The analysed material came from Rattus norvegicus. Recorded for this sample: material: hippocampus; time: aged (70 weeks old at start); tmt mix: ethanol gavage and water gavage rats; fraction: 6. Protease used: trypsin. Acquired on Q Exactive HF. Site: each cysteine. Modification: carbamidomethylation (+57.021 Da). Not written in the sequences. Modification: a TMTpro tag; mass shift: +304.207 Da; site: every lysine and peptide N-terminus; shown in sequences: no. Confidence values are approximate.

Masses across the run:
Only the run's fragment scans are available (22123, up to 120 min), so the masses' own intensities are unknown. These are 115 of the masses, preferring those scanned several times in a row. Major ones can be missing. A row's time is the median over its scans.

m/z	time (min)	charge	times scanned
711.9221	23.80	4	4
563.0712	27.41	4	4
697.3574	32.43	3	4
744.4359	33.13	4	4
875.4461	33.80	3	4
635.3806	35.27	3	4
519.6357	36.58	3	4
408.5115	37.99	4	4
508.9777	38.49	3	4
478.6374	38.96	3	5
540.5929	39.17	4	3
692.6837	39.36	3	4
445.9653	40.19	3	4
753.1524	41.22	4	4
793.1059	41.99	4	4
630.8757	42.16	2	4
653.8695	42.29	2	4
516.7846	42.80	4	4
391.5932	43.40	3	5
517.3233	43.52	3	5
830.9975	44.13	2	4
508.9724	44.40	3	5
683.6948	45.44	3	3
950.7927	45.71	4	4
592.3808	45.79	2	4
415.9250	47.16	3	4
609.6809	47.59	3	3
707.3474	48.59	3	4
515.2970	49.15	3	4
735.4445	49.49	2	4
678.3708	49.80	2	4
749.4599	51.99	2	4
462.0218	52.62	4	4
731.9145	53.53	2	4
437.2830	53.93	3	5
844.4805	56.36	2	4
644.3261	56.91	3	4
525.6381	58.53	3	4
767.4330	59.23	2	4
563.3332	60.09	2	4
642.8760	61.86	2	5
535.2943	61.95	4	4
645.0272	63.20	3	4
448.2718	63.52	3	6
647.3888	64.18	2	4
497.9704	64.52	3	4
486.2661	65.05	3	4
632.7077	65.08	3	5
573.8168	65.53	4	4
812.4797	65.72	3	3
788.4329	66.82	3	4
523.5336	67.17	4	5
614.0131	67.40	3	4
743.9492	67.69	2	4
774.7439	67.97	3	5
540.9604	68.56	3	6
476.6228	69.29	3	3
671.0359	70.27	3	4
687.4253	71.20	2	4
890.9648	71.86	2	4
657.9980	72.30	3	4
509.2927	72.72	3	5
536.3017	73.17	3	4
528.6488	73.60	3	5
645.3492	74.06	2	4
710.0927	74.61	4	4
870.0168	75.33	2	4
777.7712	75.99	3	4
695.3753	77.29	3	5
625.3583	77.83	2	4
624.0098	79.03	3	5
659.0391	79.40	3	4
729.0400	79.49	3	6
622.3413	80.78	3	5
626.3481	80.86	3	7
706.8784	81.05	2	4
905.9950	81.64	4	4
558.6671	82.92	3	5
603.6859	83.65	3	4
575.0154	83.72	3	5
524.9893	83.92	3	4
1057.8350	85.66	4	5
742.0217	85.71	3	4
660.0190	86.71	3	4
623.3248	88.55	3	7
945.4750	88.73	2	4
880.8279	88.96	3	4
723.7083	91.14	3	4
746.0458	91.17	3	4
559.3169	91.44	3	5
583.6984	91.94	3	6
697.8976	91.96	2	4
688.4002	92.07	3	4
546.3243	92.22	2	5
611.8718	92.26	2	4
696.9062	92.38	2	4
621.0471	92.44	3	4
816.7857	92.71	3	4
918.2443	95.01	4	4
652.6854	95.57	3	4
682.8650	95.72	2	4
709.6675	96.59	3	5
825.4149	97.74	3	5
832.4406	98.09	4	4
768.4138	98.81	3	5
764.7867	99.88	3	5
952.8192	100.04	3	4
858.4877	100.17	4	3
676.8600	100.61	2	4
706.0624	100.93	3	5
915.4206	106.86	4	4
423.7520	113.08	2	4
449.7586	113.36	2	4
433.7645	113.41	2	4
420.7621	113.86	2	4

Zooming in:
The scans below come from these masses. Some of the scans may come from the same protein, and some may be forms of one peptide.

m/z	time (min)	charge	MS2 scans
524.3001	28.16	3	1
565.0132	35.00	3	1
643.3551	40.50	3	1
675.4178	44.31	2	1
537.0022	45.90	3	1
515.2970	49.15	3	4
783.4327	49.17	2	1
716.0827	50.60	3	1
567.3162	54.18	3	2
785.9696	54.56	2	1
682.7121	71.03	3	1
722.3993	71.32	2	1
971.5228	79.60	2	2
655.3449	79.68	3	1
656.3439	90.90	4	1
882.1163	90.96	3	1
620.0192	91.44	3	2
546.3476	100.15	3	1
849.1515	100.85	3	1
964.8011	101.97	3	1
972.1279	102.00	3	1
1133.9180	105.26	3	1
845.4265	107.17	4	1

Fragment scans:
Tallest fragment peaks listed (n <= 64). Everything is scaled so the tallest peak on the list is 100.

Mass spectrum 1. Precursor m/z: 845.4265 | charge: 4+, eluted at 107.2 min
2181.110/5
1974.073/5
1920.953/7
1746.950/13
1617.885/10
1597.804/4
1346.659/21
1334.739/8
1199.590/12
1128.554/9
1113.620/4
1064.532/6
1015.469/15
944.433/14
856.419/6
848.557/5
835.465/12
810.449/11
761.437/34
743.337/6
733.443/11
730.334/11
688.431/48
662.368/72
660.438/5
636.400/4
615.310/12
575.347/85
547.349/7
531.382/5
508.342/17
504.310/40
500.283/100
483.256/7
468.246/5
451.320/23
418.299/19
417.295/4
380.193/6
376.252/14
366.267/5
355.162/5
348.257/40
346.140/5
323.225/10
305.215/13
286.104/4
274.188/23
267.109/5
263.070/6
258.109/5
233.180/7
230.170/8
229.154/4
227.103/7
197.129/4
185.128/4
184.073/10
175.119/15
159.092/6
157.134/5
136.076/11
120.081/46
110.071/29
Possible sequences:
#1 AQALM(+15.99)DNIDTFIEHLFALAVDDDPEVR	0.99
From: Transportin 2 (Tnpo2, D3ZER6)
Fragment assignments: H immonium = 110.07; F immonium = 120.08; int(AL-CO) = 157.13; y1 = 175.12; int(AL) = 185.13; int(PE) = 227.10; int(M(+15.99)D) = 263.07; int(EH) = 267.11; y2 = 274.19; cleaved tag = 305.22; a1 = 348.26; b1 = 376.25; int(IEH) = 380.19; y4-NH3 = 483.26; y4 = 500.28; b2 = 504.31; a3 = 547.35; b3 = 575.35; y5 = 615.31; a4 = 660.44; b4 = 688.43; y6 = 730.33; b5 = 835.47; y8 = 944.43; y9 = 1015.47; b7 = 1064.53; b8-CH4SO = 1113.62; y10 = 1128.55; y11 = 1199.59; y12 = 1346.66

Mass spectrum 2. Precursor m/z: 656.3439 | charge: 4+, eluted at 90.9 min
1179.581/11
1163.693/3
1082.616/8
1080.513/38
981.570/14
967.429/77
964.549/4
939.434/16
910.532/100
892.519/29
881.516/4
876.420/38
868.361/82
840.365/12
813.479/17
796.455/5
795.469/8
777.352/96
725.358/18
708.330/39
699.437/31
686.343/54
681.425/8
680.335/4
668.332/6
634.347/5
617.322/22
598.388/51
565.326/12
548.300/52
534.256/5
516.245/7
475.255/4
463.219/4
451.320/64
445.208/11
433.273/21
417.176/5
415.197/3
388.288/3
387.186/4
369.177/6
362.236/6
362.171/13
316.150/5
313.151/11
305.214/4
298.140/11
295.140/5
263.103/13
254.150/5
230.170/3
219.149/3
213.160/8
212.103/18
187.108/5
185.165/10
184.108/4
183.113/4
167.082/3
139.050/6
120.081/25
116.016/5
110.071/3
Possible sequences:
#1 GADCCVLVFDVTAPNTFK	0.99
From: Ras-related protein Rab-7a (Rab7a, P09527)
Fragment assignments: F immonium = 120.08; int(PN-CO) = 184.11; int(VL-CO) = 185.17; int(PN) = 212.10; int(VL) = 213.16; int(FD) = 263.10; int(PNT-H2O) = 295.14; int(DVT-H2O) = 298.14; cleaved tag = 305.21; int(PNT) = 313.15; int(DVT) = 316.15; int(VFD) = 362.17; b1 = 362.24; int(DVTA) = 387.19; b2 = 433.27; y1 = 451.32; int(FDVT) = 463.22; int(LVFD) = 475.26; b3 = 548.30; y2 = 598.39; a4 = 680.34; y3-H2O = 681.43; y3 = 699.44; b4 = 708.33; y4-H2O = 795.47; y4-NH3 = 796.46; y4 = 813.48; a5 = 840.37; b5 = 868.36; y5-H2O = 892.52; y5 = 910.53; a6 = 939.43; y6-NH3 = 964.55; b6 = 967.43; y6 = 981.57; b7 = 1080.51; y7 = 1082.62; b8 = 1179.58

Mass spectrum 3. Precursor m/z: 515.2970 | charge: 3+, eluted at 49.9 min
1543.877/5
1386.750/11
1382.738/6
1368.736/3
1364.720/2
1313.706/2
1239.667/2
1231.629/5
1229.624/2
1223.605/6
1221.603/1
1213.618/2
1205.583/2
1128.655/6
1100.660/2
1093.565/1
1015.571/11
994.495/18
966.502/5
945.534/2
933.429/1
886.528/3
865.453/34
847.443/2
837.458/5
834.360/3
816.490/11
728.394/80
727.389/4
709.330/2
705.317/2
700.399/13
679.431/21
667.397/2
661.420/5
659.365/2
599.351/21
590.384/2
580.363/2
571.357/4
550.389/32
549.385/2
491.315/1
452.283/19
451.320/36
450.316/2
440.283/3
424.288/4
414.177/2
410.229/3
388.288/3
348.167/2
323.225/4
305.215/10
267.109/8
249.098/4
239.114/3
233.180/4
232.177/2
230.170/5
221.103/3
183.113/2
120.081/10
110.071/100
Possible sequences:
#1 FFEHEVK	0.99
From: ATPase H+ transporting V0 subunit D1 (Atp6v0d1, F7FFW7)
Fragment assignments: H immonium = 110.07; F immonium = 120.08; int(EH-CO) = 239.11; int(EH-H2O) = 249.10; int(EH) = 267.11; cleaved tag = 305.22; int(FEH) = 414.18; a1 = 424.29; y1 = 451.32; b1 = 452.28; y2 = 550.39; a2 = 571.36; b2 = 599.35; y3-H2O = 661.42; y3 = 679.43; a3 = 700.40; b3 = 728.39; y4 = 816.49; a4 = 837.46; b4-H2O = 847.44; b4 = 865.45; y5 = 945.53; a5 = 966.50; b5 = 994.50; b6 = 1093.57; precursor = 1543.88

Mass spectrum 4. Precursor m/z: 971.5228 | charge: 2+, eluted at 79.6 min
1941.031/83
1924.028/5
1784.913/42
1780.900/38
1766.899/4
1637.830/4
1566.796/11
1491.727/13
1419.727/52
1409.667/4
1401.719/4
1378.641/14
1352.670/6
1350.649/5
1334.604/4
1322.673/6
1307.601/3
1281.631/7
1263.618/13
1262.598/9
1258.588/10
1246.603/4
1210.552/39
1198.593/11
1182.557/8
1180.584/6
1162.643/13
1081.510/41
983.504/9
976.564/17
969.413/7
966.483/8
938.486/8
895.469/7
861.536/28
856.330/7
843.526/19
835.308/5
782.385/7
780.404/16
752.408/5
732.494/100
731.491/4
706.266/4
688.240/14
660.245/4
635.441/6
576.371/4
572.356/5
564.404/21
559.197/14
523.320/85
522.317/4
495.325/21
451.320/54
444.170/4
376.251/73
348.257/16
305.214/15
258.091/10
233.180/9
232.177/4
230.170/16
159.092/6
Possible sequences:
#1 AFPCWDEPAIK	0.99
From: Aminopeptidase (Npepps, F1M9V7)
Fragment assignments: W immonium = 159.09; int(PC) = 258.09; cleaved tag = 305.21; a1 = 348.26; b1 = 376.25; int(PCW) = 444.17; y1 = 451.32; a2 = 495.33; b2 = 523.32; int(PCWD) = 559.20; y2 = 564.40; y3 = 635.44; int(PCWDE) = 688.24; y4 = 732.49; a4 = 752.41; b4 = 780.40; y5-H2O = 843.53; y5 = 861.54; a5 = 938.49; b5 = 966.48; y6 = 976.56; b6 = 1081.51; y7 = 1162.64; a7 = 1182.56; b7 = 1210.55; b8 = 1307.60; y8 = 1322.67; a9 = 1350.65; b9 = 1378.64; y9-H2O = 1401.72; y9 = 1419.73; b10 = 1491.73; y10 = 1566.80

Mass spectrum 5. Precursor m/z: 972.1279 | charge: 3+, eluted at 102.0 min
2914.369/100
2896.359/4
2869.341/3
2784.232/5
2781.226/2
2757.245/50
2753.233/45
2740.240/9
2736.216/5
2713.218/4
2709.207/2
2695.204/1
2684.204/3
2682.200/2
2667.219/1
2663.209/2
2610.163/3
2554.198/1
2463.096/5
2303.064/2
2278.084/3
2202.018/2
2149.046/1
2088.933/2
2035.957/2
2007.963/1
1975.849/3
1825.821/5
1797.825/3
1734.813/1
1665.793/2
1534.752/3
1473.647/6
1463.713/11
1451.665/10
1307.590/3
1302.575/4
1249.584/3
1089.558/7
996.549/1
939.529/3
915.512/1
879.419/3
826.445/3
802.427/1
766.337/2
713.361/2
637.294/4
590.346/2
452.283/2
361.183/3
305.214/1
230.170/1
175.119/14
Possible sequences:
#1 FCTLLGGTTADAMCPILEFEADR with a sodium ion in place of a proton (+21.982 Da); the site is not settled	0.90
From: ATPase H+ transporting V0 subunit D1 (Atp6v0d1, F7FFW7)
Fragment assignments: y1 = 175.12; cleaved tag = 305.21; y3 = 361.18; b1 = 452.28; y5 = 637.29; b3 = 713.36; y6 = 766.34; b4 = 826.45; y7 = 879.42; b5 = 939.53; b6 = 996.55; y9 = 1089.56; y10 = 1249.58; y12 = 1451.67; b11 = 1463.71; b12 = 1534.75; b13 = 1665.79; a14 = 1797.83; b14 = 1825.82; y18 = 1975.85; a16 = 2007.96; b16 = 2035.96; y19 = 2088.93; b17 = 2149.05; y20 = 2202.02; b18 = 2278.08; y21 = 2303.06; y22 = 2463.10; b20 = 2554.20; b22 = 2740.24; precursor = 2914.37

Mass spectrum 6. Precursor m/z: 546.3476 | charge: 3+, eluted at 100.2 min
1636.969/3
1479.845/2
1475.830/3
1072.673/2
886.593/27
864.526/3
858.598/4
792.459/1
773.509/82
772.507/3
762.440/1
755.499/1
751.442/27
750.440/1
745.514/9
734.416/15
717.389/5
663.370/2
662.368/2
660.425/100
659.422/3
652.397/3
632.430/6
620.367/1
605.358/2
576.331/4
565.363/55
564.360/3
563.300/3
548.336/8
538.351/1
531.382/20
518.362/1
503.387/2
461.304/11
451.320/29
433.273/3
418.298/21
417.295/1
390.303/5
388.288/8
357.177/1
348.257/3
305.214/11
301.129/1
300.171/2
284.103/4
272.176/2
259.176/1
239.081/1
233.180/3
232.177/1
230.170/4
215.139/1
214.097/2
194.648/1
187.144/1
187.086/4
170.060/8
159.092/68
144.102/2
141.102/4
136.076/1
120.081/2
Possible sequences:
#1 LLELLWNK	0.99
From: COP9 signalosome complex subunit 5 (Cops5, F7EUU4)
Fragment assignments: W immonium = 159.09; int(LW-CO) = 272.18; int(LW) = 300.17; int(WN) = 301.13; cleaved tag = 305.21; a1 = 390.30; b1 = 418.30; y1 = 451.32; a2 = 503.39; b2 = 531.38; y2-NH3 = 548.34; y2 = 565.36; a3 = 632.43; b3 = 660.43; y3-NH3 = 734.42; a4 = 745.51; y3 = 751.44; b4-H2O = 755.50; b4 = 773.51; a5 = 858.60; y4 = 864.53; b5 = 886.59; b6 = 1072.67

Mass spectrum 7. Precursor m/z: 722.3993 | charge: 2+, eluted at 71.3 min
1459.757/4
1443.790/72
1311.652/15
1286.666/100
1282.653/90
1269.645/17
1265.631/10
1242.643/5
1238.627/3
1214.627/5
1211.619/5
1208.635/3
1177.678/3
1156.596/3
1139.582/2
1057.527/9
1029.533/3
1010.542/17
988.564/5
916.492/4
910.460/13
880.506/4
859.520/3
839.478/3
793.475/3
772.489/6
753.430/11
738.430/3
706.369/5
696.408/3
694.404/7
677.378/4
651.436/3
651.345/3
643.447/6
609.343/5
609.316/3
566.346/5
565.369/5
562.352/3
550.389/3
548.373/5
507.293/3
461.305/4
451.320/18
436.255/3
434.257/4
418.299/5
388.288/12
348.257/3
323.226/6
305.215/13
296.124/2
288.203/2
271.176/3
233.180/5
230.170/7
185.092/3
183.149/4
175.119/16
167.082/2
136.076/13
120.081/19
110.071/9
Possible sequences:
#1 EGNTFGFVIR	0.99
From: Glutamate receptor-interacting protein 1 (Grip1, P97879)
Fragment assignments: F immonium = 120.08; y1 = 175.12; y2-NH3 = 271.18; y2 = 288.20; cleaved tag = 305.22; b1 = 434.26; b4 = 706.37; y6 = 738.43; y7 = 839.48; b6 = 910.46; y9 = 1010.54; a7 = 1029.53; b7 = 1057.53; b8 = 1156.60; precursor = 1443.79

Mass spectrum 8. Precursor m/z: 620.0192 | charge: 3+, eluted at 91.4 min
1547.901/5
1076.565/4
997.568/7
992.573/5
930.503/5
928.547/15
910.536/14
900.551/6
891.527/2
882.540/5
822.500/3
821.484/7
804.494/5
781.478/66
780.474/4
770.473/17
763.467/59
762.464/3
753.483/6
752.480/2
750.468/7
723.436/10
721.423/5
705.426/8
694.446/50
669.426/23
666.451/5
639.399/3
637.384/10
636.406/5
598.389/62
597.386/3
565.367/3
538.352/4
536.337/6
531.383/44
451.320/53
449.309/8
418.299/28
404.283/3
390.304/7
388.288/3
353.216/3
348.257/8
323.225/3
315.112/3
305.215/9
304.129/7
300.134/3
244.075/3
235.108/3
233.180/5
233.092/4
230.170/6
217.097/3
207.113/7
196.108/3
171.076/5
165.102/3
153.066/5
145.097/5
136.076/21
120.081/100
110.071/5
Possible sequences:
#1 ILYSFCTAFK	0.99
From: RAB GTPase activating protein 1-like (Rabgap1l, A0A8I6AXS5)
Fragment assignments: F immonium = 120.08; Y immonium = 136.08; int(SF-CO) = 207.11; int(SF-H2O) = 217.10; int(SF) = 235.11; cleaved tag = 305.22; a1 = 390.30; b1 = 418.30; y1 = 451.32; b2 = 531.38; y2 = 598.39; a3 = 666.45; y3 = 669.43; b3 = 694.45; a4 = 753.48; b4-H2O = 763.47; y4 = 770.47; b4 = 781.48; a5 = 900.55; b5-H2O = 910.54; b5 = 928.55; y5 = 930.50

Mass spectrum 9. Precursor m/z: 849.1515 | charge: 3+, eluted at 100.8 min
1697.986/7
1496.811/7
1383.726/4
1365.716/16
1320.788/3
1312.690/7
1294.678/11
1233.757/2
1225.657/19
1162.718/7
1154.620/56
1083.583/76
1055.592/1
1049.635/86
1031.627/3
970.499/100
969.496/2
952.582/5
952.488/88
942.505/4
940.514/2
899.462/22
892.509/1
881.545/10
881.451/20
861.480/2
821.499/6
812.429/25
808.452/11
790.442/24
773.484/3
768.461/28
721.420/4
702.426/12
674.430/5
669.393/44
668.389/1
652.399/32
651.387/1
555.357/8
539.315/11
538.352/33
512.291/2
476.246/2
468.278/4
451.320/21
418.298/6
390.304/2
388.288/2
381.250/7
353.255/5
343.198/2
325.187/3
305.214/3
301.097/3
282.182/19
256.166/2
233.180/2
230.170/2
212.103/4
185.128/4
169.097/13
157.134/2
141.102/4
Possible sequences:
#1 YAICSALAASALPALVMSK	0.99
From: Large ribosomal subunit protein uL4 (Rpl4, P50878)
Fragment assignments: int(PA-CO) = 141.10; int(AI-CO) = 157.13; int(PA) = 169.10; int(AI) = 185.13; int(ALA) = 256.17; int(ALP) = 282.18; cleaved tag = 305.21; int(SALA) = 343.20; int(PALV) = 381.25; y1 = 451.32; b1 = 468.28; int(PALVM) = 512.29; y2 = 538.35; b2 = 539.32; y3-H2O = 651.39; b3 = 652.40; y3 = 669.39; y4 = 768.46; b4 = 812.43; b5-H2O = 881.45; y5 = 881.55; b5 = 899.46; a6 = 942.51; b6-H2O = 952.49; y6 = 952.58; b6 = 970.50; y7-H2O = 1031.63; y7 = 1049.64; a7 = 1055.59; b7 = 1083.58; b8 = 1154.62; y8 = 1162.72; b9 = 1225.66; y9 = 1233.76; b10-H2O = 1294.68; b10 = 1312.69; y10 = 1320.79; b11-H2O = 1365.72; b11 = 1383.73; b12 = 1496.81

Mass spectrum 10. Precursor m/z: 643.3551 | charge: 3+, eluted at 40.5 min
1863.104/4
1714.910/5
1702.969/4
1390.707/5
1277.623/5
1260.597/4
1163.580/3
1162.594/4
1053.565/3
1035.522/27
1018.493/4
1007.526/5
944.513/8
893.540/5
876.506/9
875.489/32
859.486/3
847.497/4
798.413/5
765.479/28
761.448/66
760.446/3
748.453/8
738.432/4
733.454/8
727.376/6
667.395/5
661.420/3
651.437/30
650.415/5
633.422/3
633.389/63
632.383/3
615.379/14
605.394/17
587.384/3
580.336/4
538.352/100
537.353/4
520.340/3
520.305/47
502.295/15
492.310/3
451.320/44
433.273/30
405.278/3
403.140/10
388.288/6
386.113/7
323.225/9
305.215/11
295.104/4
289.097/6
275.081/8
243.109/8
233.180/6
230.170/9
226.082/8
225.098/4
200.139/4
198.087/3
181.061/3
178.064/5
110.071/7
Possible sequences:
#1 QSLQNCQNLSK	0.99
From: Coiled coil domain containing 88A (Ccdc88a, A0ABK0LW68)
Fragment assignments: int(QN) = 243.11; int(NC) = 275.08; int(CQ) = 289.10; cleaved tag = 305.22; int(QNC) = 403.14; a1 = 405.28; b1 = 433.27; y1 = 451.32; a2 = 492.31; b2-H2O = 502.30; b2 = 520.31; y2-H2O = 520.34; y2 = 538.35; a3 = 605.39; b3-H2O = 615.38; b3 = 633.39; y3-H2O = 633.42; y3 = 651.44; a4 = 733.45; y4-NH3 = 748.45; b4 = 761.45; y4 = 765.48; a5 = 847.50; b5 = 875.49; y5-NH3 = 876.51; y5 = 893.54; a6 = 1007.53; b6-NH3 = 1018.49; b6 = 1035.52; y6 = 1053.57; b7 = 1163.58; b8-NH3 = 1260.60; b8 = 1277.62; b9 = 1390.71

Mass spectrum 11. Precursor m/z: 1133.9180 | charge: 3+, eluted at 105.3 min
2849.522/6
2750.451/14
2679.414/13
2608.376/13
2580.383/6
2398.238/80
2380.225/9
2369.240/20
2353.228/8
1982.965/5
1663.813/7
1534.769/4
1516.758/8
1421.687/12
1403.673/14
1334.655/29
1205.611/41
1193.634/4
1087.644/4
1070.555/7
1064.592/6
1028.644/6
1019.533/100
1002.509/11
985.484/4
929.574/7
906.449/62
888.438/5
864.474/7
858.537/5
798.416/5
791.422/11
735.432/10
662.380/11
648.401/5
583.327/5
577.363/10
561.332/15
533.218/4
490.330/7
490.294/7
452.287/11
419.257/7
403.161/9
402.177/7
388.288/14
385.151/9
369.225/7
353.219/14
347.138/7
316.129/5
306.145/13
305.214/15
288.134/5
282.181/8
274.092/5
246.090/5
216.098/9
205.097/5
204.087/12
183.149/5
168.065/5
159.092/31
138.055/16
Possible sequences:
#1 NAATEDLWESLESASGKPIAAVMNTW	0.99
From: Aminopeptidase (Npepps, F1M9V7)
Fragment assignments: W immonium = 159.09; y1 = 205.10; int(NT) = 216.10; int(MN) = 246.09; int(PIA) = 282.18; y2-H2O = 288.13; cleaved tag = 305.21; y2 = 306.15; int(WE) = 316.13; int(MNT) = 347.14; int(PIAA) = 353.22; y3-H2O = 402.18; y3-NH3 = 403.16; b1 = 419.26; int(PIAAV) = 452.29; b2 = 490.29; int(GK) = 490.33; y4-H2O = 533.22; b3 = 561.33; int(SGK) = 577.36; int(PIAAVM) = 583.33; int(ASGK) = 648.40; b4 = 662.38; b5 = 791.42; b6-H2O = 888.44; b6 = 906.45; y9-NH3 = 985.48; y9 = 1002.51; b7 = 1019.53; b8 = 1205.61; b9 = 1334.66; b10-H2O = 1403.67; b10 = 1421.69; b11-H2O = 1516.76; b11 = 1534.77; b12 = 1663.81; b17-H2O = 2380.23; b17 = 2398.24; a19 = 2580.38; b19 = 2608.38; b20 = 2679.41; b21 = 2750.45; b22 = 2849.52

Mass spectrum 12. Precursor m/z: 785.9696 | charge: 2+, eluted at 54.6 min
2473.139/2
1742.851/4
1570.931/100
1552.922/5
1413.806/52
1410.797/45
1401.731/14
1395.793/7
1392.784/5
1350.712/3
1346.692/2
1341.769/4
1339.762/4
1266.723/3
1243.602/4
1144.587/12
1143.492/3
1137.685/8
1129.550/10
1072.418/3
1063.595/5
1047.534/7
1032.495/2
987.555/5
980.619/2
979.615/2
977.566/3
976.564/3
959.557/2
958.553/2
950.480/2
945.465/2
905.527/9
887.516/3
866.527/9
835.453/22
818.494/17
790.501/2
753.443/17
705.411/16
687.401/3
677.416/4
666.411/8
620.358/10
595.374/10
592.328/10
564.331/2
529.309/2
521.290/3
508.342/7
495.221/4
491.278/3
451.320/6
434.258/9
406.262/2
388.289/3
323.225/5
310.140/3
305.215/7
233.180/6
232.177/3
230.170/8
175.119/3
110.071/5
Possible sequences:
#1 EGTLLSASGK	0.99
From: Protein turtle homolog B (Igsf9b, D3ZB51)
Fragment assignments: cleaved tag = 305.22; a1 = 406.26; b1 = 434.26; y1 = 451.32; b2 = 491.28; y2 = 508.34; a3 = 564.33; b3 = 592.33; y3 = 595.37; y4 = 666.41; a4 = 677.42; b4-H2O = 687.40; b4 = 705.41; y5 = 753.44; a5 = 790.50; b5 = 818.49; y6 = 866.53; b6-H2O = 887.52; b6 = 905.53; b7-H2O = 958.55; b7-H2O isotope = 959.56; b7 = 976.56; b7 isotope = 977.57; y7 = 979.62; y7 isotope = 980.62; b8 = 1063.60; y9 = 1137.69; precursor = 1570.93

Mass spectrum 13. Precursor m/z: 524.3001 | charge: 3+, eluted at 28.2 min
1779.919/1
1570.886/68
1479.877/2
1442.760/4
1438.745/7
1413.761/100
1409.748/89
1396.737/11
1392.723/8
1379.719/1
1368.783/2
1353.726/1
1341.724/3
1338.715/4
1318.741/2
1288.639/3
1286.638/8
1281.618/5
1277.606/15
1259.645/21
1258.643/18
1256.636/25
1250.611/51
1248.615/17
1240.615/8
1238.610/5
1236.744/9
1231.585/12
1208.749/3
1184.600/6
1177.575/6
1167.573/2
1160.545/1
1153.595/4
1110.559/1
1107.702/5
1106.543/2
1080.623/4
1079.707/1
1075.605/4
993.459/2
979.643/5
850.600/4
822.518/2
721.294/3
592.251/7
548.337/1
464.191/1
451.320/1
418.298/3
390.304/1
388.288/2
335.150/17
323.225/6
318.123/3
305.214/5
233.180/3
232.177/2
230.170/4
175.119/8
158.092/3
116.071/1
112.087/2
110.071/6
Possible sequences:
#1 LKEQECR	0.90
From: ATPase H+ transporting V0 subunit D1 (Atp6v0d1, F7FFW7)
Fragment assignments: R-NH3 immonium = 112.09; y1-NH3 = 158.09; y1 = 175.12; cleaved tag = 305.21; y2-NH3 = 318.12; y2 = 335.15; a1 = 390.30; b1 = 418.30; y3 = 464.19; y4 = 592.25; y5 = 721.29; b2 = 850.60; b3 = 979.64; a4 = 1079.71; b4 = 1107.70; y6 = 1153.60; a5 = 1208.75; b5 = 1236.74; precursor = 1570.89

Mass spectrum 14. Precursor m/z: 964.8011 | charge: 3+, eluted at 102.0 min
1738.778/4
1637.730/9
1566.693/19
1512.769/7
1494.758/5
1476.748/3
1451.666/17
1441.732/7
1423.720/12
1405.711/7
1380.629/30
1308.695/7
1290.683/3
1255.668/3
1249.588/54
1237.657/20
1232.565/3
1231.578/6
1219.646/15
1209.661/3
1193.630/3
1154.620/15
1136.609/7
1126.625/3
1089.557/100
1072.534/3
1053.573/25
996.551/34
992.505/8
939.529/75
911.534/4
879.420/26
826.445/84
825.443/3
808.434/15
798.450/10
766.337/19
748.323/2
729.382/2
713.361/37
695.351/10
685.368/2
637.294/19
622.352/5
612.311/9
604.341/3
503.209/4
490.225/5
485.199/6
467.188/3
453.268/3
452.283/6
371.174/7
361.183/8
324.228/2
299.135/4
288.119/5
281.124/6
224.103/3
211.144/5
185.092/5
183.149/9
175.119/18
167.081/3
Relative to scan 5, this peptide measures about 21.98 Da lighter. Shared peaks include that scan's y1, y3, y5, y6, y7, y9, y10 and y12. Moved by the same mass: scan 5's b11 to 1441.73, b12 to 1512.77.
Possible sequences:
#1 FCTLLGGTTADAMCPILEFEADR	0.99
From: ATPase H+ transporting V0 subunit D1 (Atp6v0d1, F7FFW7)
Fragment assignments: y1 = 175.12; int(PI-CO) = 183.15; int(PI) = 211.14; int(TAD) = 288.12; int(PIL) = 324.23; y3 = 361.18; int(CPI) = 371.17; b1 = 452.28; int(PILE) = 453.27; y4 = 490.23; b2 = 612.31; y5 = 637.29; a3 = 685.37; b3-H2O = 695.35; b3 = 713.36; int(PILEFE) = 729.38; y6-H2O = 748.32; y6 = 766.34; a4 = 798.45; b4-H2O = 808.43; b4 = 826.45; y7 = 879.42; a5 = 911.53; b5 = 939.53; y8 = 992.51; b6 = 996.55; b7 = 1053.57; y9-NH3 = 1072.53; y9 = 1089.56; a8 = 1126.63; b8-H2O = 1136.61; b8 = 1154.62; y10-H2O = 1231.58; y10-NH3 = 1232.57; b9-H2O = 1237.66; y10 = 1249.59; b9 = 1255.67; b10-H2O = 1308.70; y11 = 1380.63; b11-H2O = 1423.72; b11 = 1441.73; y12 = 1451.67; b12-H2O = 1494.76; b12 = 1512.77; y13 = 1566.69; y14 = 1637.73; y15 = 1738.78

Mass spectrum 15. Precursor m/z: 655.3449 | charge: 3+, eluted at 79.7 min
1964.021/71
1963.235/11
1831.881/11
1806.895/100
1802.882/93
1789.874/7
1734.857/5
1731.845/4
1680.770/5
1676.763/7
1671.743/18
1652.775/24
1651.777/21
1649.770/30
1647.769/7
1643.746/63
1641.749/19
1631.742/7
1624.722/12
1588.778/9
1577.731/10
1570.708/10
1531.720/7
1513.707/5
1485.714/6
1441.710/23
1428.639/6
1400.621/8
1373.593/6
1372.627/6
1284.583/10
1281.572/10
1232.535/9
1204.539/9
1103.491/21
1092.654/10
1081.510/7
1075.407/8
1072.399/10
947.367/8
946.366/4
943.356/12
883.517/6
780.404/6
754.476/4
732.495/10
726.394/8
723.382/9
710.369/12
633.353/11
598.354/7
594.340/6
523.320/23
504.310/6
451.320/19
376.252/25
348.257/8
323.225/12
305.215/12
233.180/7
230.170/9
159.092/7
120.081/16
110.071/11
Relative to scan 4, the neutral mass is about 21.98 Da heavier. Shared peaks include that scan's b1, b2, b4, y1 and y4. Shifted by that mass: that scan's b6 to 1103.49, b7 to 1232.54, b9 to 1400.62, b10 to 1513.71, y9 to 1441.71.
Possible sequences:
#1 AFPCWDEPAIK with a sodium ion in place of a proton (+21.982 Da) (unlocalised)	0.90
From: Aminopeptidase (Npepps, F1M9V7)
Fragment assignments: F immonium = 120.08; W immonium = 159.09; cleaved tag = 305.22; a1 = 348.26; b1 = 376.25; y1 = 451.32; b2 = 523.32; y4 = 732.50; b4 = 780.40; b6 = 1103.49; a7 = 1204.54; b7 = 1232.54; a9 = 1372.63; b9 = 1400.62; y9 = 1441.71; a10 = 1485.71; b10 = 1513.71; y10 = 1588.78; precursor = 1964.02

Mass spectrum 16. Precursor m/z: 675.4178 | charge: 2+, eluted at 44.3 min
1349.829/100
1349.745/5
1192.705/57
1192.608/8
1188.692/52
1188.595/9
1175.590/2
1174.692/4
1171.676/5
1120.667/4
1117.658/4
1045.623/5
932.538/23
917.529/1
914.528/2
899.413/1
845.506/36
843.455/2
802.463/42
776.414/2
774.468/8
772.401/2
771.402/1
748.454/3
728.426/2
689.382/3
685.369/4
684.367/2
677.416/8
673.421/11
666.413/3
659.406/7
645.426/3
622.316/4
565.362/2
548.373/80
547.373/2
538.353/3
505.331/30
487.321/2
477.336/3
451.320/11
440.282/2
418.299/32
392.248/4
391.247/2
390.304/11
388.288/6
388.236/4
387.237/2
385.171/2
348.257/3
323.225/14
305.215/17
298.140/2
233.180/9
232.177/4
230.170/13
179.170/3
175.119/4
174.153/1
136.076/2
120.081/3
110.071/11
Possible sequences:
#1 LSPAEPK	0.99
From: Secretory carrier-associated membrane protein (Scamp3, E9PTW1)
Fragment assignments: int(PAE) = 298.14; cleaved tag = 305.22; int(SPAE) = 385.17; a1 = 390.30; b1 = 418.30; y1 = 451.32; a2 = 477.34; b2-H2O = 487.32; b2 = 505.33; y2 = 548.37; a4 = 645.43; y3-H2O = 659.41; precursor-H2O^2+ = 666.41; b4 = 673.42; y3 = 677.42; y4 = 748.45; a5 = 774.47; b5 = 802.46; y5 = 845.51; y6-H2O = 914.53; y6 = 932.54; precursor = 1349.83

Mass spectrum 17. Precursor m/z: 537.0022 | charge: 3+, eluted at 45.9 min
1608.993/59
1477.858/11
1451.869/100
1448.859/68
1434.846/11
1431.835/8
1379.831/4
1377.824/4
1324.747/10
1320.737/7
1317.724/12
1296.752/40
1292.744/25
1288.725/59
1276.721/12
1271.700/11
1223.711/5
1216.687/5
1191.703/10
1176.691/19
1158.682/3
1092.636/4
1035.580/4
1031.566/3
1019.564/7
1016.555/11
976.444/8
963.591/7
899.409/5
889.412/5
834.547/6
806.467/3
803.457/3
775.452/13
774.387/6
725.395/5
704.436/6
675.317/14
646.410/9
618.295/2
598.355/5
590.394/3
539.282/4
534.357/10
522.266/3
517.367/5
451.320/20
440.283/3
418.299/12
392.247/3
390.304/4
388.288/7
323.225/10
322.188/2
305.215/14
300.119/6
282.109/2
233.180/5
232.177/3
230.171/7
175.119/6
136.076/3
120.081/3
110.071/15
Possible sequences:
#1 IVEEINRK	0.90
From: FERM domain containing kindlin 3 (Fermt3, B2GVB9)
Fragment assignments: cleaved tag = 305.22; a1 = 390.30; b1 = 418.30; y1 = 451.32; b2 = 517.37; y2-NH3 = 590.39; b3 = 646.41; y3-NH3 = 704.44; b4 = 775.45; y4 = 834.55; y5 = 963.59; y6 = 1092.64; b7 = 1158.68; y7 = 1191.70; precursor = 1608.99

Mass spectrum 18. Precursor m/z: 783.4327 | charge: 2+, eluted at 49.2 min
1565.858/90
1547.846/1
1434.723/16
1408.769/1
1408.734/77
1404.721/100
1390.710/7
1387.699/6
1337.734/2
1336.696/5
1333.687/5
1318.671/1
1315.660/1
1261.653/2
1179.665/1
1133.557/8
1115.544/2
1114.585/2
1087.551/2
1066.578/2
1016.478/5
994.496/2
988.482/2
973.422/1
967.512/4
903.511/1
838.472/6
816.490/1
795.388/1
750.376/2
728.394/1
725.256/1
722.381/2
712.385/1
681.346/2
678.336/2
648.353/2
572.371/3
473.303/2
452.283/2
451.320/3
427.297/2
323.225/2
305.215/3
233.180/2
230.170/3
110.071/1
Possible sequences:
#1 FFEHEVK plus a sodium ion in place of a proton (+21.982 Da), site not determined	0.40
From: ATPase H+ transporting V0 subunit D1 (Atp6v0d1, F7FFW7), if the peptide is right
Fragment assignments: H immonium = 110.07; cleaved tag = 305.22; y1 = 451.32; b1 = 452.28; b3 = 728.39; y4 = 838.47; y5 = 967.51; a5 = 988.48; b5 = 1016.48; a6 = 1087.55; y6 = 1114.59; b6 = 1115.54; precursor = 1565.86

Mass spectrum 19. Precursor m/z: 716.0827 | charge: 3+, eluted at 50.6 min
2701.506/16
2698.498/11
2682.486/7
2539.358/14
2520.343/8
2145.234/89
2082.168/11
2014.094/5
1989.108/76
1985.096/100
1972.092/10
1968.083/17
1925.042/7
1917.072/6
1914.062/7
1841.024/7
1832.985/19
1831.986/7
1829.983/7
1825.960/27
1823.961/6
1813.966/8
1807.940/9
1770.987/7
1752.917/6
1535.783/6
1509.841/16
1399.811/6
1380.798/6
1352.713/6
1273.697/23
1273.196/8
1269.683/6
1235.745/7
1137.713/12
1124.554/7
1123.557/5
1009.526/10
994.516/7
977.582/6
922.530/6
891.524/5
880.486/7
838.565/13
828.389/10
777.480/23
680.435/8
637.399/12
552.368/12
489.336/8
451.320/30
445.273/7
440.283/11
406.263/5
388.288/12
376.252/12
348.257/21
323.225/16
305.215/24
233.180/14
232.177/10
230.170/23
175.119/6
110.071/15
Possible sequences:
#1 AITKDENEWK	0.99
From: Protein CDV3 homolog (Cdv3, Q5XIM5)
Fragment assignments: cleaved tag = 305.22; a1 = 348.26; b1 = 376.25; y1 = 451.32; b2 = 489.34; y2 = 637.40; y4 = 880.49; y5 = 1009.53; y6 = 1124.55; b5 = 1137.71; b7 = 1380.80; b8 = 1509.84; y9 = 1770.99

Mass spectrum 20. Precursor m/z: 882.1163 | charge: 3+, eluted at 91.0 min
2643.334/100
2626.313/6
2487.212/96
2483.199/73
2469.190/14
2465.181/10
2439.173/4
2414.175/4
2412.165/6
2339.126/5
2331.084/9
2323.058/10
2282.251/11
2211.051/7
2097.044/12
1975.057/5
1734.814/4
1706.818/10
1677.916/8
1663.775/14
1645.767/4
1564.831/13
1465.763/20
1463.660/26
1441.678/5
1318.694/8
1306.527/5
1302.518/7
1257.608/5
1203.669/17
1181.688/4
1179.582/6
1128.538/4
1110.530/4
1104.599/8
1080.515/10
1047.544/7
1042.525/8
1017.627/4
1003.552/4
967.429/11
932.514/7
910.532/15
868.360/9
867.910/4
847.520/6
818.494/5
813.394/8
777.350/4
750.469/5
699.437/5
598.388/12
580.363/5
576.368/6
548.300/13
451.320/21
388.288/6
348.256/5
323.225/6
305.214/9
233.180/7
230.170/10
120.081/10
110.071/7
Against scan 2, the neutral mass is about 21.98 Da heavier. Shared peaks include that scan's b5, b6, b7, b8, y1, y2, y3 and y5.
Possible sequences:
#1 GADCCVLVFDVTAPNTFK with a sodium ion in place of a proton (+21.982 Da) (unlocalised)	0.90
From: Ras-related protein Rab-7a (Rab7a, P09527)
Fragment assignments: F immonium = 120.08; cleaved tag = 305.21; y1 = 451.32; b3 = 548.30; y2 = 598.39; y3 = 699.44; b5 = 868.36; y5 = 910.53; b6 = 967.43; b7 = 1080.52; b8 = 1179.58; y8 = 1181.69; y9 = 1318.69; b10 = 1463.66; y10 = 1465.76; y11 = 1564.83; b12-H2O = 1645.77; b12 = 1663.78; y12 = 1677.92; a13 = 1706.82; b13 = 1734.81; y15 = 2097.04

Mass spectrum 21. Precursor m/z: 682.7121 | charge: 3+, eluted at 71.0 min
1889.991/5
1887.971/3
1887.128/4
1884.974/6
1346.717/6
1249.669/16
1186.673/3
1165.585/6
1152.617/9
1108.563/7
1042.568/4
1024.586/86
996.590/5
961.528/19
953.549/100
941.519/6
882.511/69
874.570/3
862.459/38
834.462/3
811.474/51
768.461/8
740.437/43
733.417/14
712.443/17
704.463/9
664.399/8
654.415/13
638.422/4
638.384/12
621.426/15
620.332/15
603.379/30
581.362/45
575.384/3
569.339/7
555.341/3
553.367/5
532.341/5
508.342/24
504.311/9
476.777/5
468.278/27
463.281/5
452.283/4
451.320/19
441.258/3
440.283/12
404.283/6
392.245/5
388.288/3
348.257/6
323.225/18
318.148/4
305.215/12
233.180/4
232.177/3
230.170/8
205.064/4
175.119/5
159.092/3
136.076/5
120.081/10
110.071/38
Possible sequences:
#1 SGGNLEVM(+15.99)GLM(+15.99)LGK	0.99
From: COP9 signalosome complex subunit 5 (Cops5, F7EUU4)
Fragment assignments: cleaved tag = 305.22; b1 = 392.25; y1 = 451.32; y2 = 508.34; b4 = 620.33; y3 = 621.43; y4-CH4SO = 704.46; b5 = 733.42; y4 = 768.46; a6 = 834.46; b6 = 862.46; y6-CH4SO = 874.57; b7 = 961.53; b8 = 1108.56; b9 = 1165.59

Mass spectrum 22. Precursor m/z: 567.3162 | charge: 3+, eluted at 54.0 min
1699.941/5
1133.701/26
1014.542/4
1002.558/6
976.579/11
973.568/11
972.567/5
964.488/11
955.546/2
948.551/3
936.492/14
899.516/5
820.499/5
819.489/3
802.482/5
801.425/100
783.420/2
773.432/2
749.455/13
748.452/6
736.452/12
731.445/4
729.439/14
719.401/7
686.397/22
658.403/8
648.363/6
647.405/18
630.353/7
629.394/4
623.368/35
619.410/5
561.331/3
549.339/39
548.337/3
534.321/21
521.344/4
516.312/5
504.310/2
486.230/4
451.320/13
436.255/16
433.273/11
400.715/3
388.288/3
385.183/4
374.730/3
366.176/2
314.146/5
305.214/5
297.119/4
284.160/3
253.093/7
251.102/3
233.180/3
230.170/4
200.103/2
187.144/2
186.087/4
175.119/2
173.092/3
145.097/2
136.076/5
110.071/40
Possible sequences:
#1 MLHDYIGDK	0.99
From: Aminopeptidase (Npepps, F1M9V7)
Fragment assignments: H immonium = 110.07; Y immonium = 136.08; int(HD) = 253.09; cleaved tag = 305.21; int(LHD) = 366.18; b1 = 436.26; y1 = 451.32; a2 = 521.34; y2-H2O = 548.34; b2 = 549.34; y3 = 623.37; a3 = 658.40; b3 = 686.40; y4 = 736.45; a4 = 773.43; b4-H2O = 783.42; b4 = 801.43; y5 = 899.52; a5 = 936.49; b5 = 964.49; y6 = 1014.54; precursor = 1699.94

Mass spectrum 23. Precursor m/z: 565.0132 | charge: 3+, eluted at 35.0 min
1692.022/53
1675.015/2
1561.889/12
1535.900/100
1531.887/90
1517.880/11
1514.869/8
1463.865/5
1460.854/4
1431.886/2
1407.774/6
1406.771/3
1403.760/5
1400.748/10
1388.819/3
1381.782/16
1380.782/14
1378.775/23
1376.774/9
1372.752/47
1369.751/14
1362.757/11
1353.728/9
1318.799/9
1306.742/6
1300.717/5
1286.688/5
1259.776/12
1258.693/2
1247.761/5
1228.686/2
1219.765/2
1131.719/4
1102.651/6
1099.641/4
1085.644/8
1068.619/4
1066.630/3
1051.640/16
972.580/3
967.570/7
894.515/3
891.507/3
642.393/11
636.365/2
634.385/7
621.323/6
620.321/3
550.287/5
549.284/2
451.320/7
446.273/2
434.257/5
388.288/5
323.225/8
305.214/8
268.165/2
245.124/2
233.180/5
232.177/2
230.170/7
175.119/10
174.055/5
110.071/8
Possible sequences:
#1 EGAGKPVAISR	0.90
From: RAB GTPase activating protein 1-like (Rabgap1l, A0A8I6AXS5)
Fragment assignments: y1 = 175.12; y2-NH3 = 245.12; cleaved tag = 305.21; b1 = 434.26; y4 = 446.27; y6 = 642.39; b5 = 1051.64; y8 = 1131.72; a7 = 1219.77; b7 = 1247.76; y10 = 1259.78; b8 = 1318.80; b9 = 1431.89

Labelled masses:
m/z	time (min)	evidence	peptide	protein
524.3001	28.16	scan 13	LKEQECR	Atp6v0d1
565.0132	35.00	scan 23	EGAGKPVAISR	Rabgap1l
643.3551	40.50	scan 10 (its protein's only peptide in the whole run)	QSLQNCQNLSK	Ccdc88a (rests on one peptide)
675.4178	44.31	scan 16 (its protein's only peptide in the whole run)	LSPAEPK	Scamp3 (rests on one peptide)
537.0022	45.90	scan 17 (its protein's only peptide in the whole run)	IVEEINRK	Fermt3 (rests on one peptide)
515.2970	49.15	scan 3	FFEHEVK	Atp6v0d1
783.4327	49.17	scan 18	FFEHEVK with a sodium ion in place of a proton (+21.982 Da); the site is not settled (only a guess)	Atp6v0d1, if the peptide is right
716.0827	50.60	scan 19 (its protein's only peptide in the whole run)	AITKDENEWK	Cdv3 (rests on one peptide)
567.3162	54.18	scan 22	MLHDYIGDK	Npepps
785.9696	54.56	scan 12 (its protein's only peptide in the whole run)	EGTLLSASGK	Igsf9b (rests on one peptide)
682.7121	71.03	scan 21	SGGNLEVM(+15.99)GLM(+15.99)LGK	Cops5
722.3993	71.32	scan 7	EGNTFGFVIR	Grip1
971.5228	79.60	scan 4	AFPCWDEPAIK	Npepps
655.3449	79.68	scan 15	AFPCWDEPAIK, carrying a sodium ion in place of a proton (+21.982 Da) at an undetermined site	Npepps
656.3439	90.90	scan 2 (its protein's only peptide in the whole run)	GADCCVLVFDVTAPNTFK	Rab7a (rests on one peptide)
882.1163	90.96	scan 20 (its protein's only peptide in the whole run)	GADCCVLVFDVTAPNTFK with a sodium ion in place of a proton (+21.982 Da) (unlocalised)	Rab7a (rests on one peptide)
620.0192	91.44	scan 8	ILYSFCTAFK	Rabgap1l
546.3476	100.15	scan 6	LLELLWNK	Cops5
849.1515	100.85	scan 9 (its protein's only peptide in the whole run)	YAICSALAASALPALVMSK	Rpl4 (rests on one peptide)
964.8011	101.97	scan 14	FCTLLGGTTADAMCPILEFEADR	Atp6v0d1
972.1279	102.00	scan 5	FCTLLGGTTADAMCPILEFEADR + a sodium ion in place of a proton (+21.982 Da) (site open)	Atp6v0d1
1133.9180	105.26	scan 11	NAATEDLWESLESASGKPIAAVMNTW	Npepps
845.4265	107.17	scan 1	AQALM(+15.99)DNIDTFIEHLFALAVDDDPEVR	Tnpo2

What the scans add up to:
- Scans 3, 5, 13 and 14: 3 peptides of ATPase H+ transporting V0 subunit D1 (Atp6v0d1, F7FFW7). These scans cover residues 258-280, 356-362 and 383-389 of its 413 residues. Scan 18 may belong here too.
- Scans 4, 11, 15 and 22: 3 peptides of Aminopeptidase (Npepps, F1M9V7). These scans cover residues 188-198, 448-456 and 473-498 of its 920 residues.
- Scans 6 and 21: 2 peptides of COP9 signalosome complex subunit 5 (Cops5, F7EUU4). These scans cover residues 126-139 and 292-299 of its 389 residues.
- Scans 8 and 23: 2 peptides of RAB GTPase activating protein 1-like (Rabgap1l, A0A8I6AXS5). These scans cover residues 243-252 and 951-961 of its 1051 residues.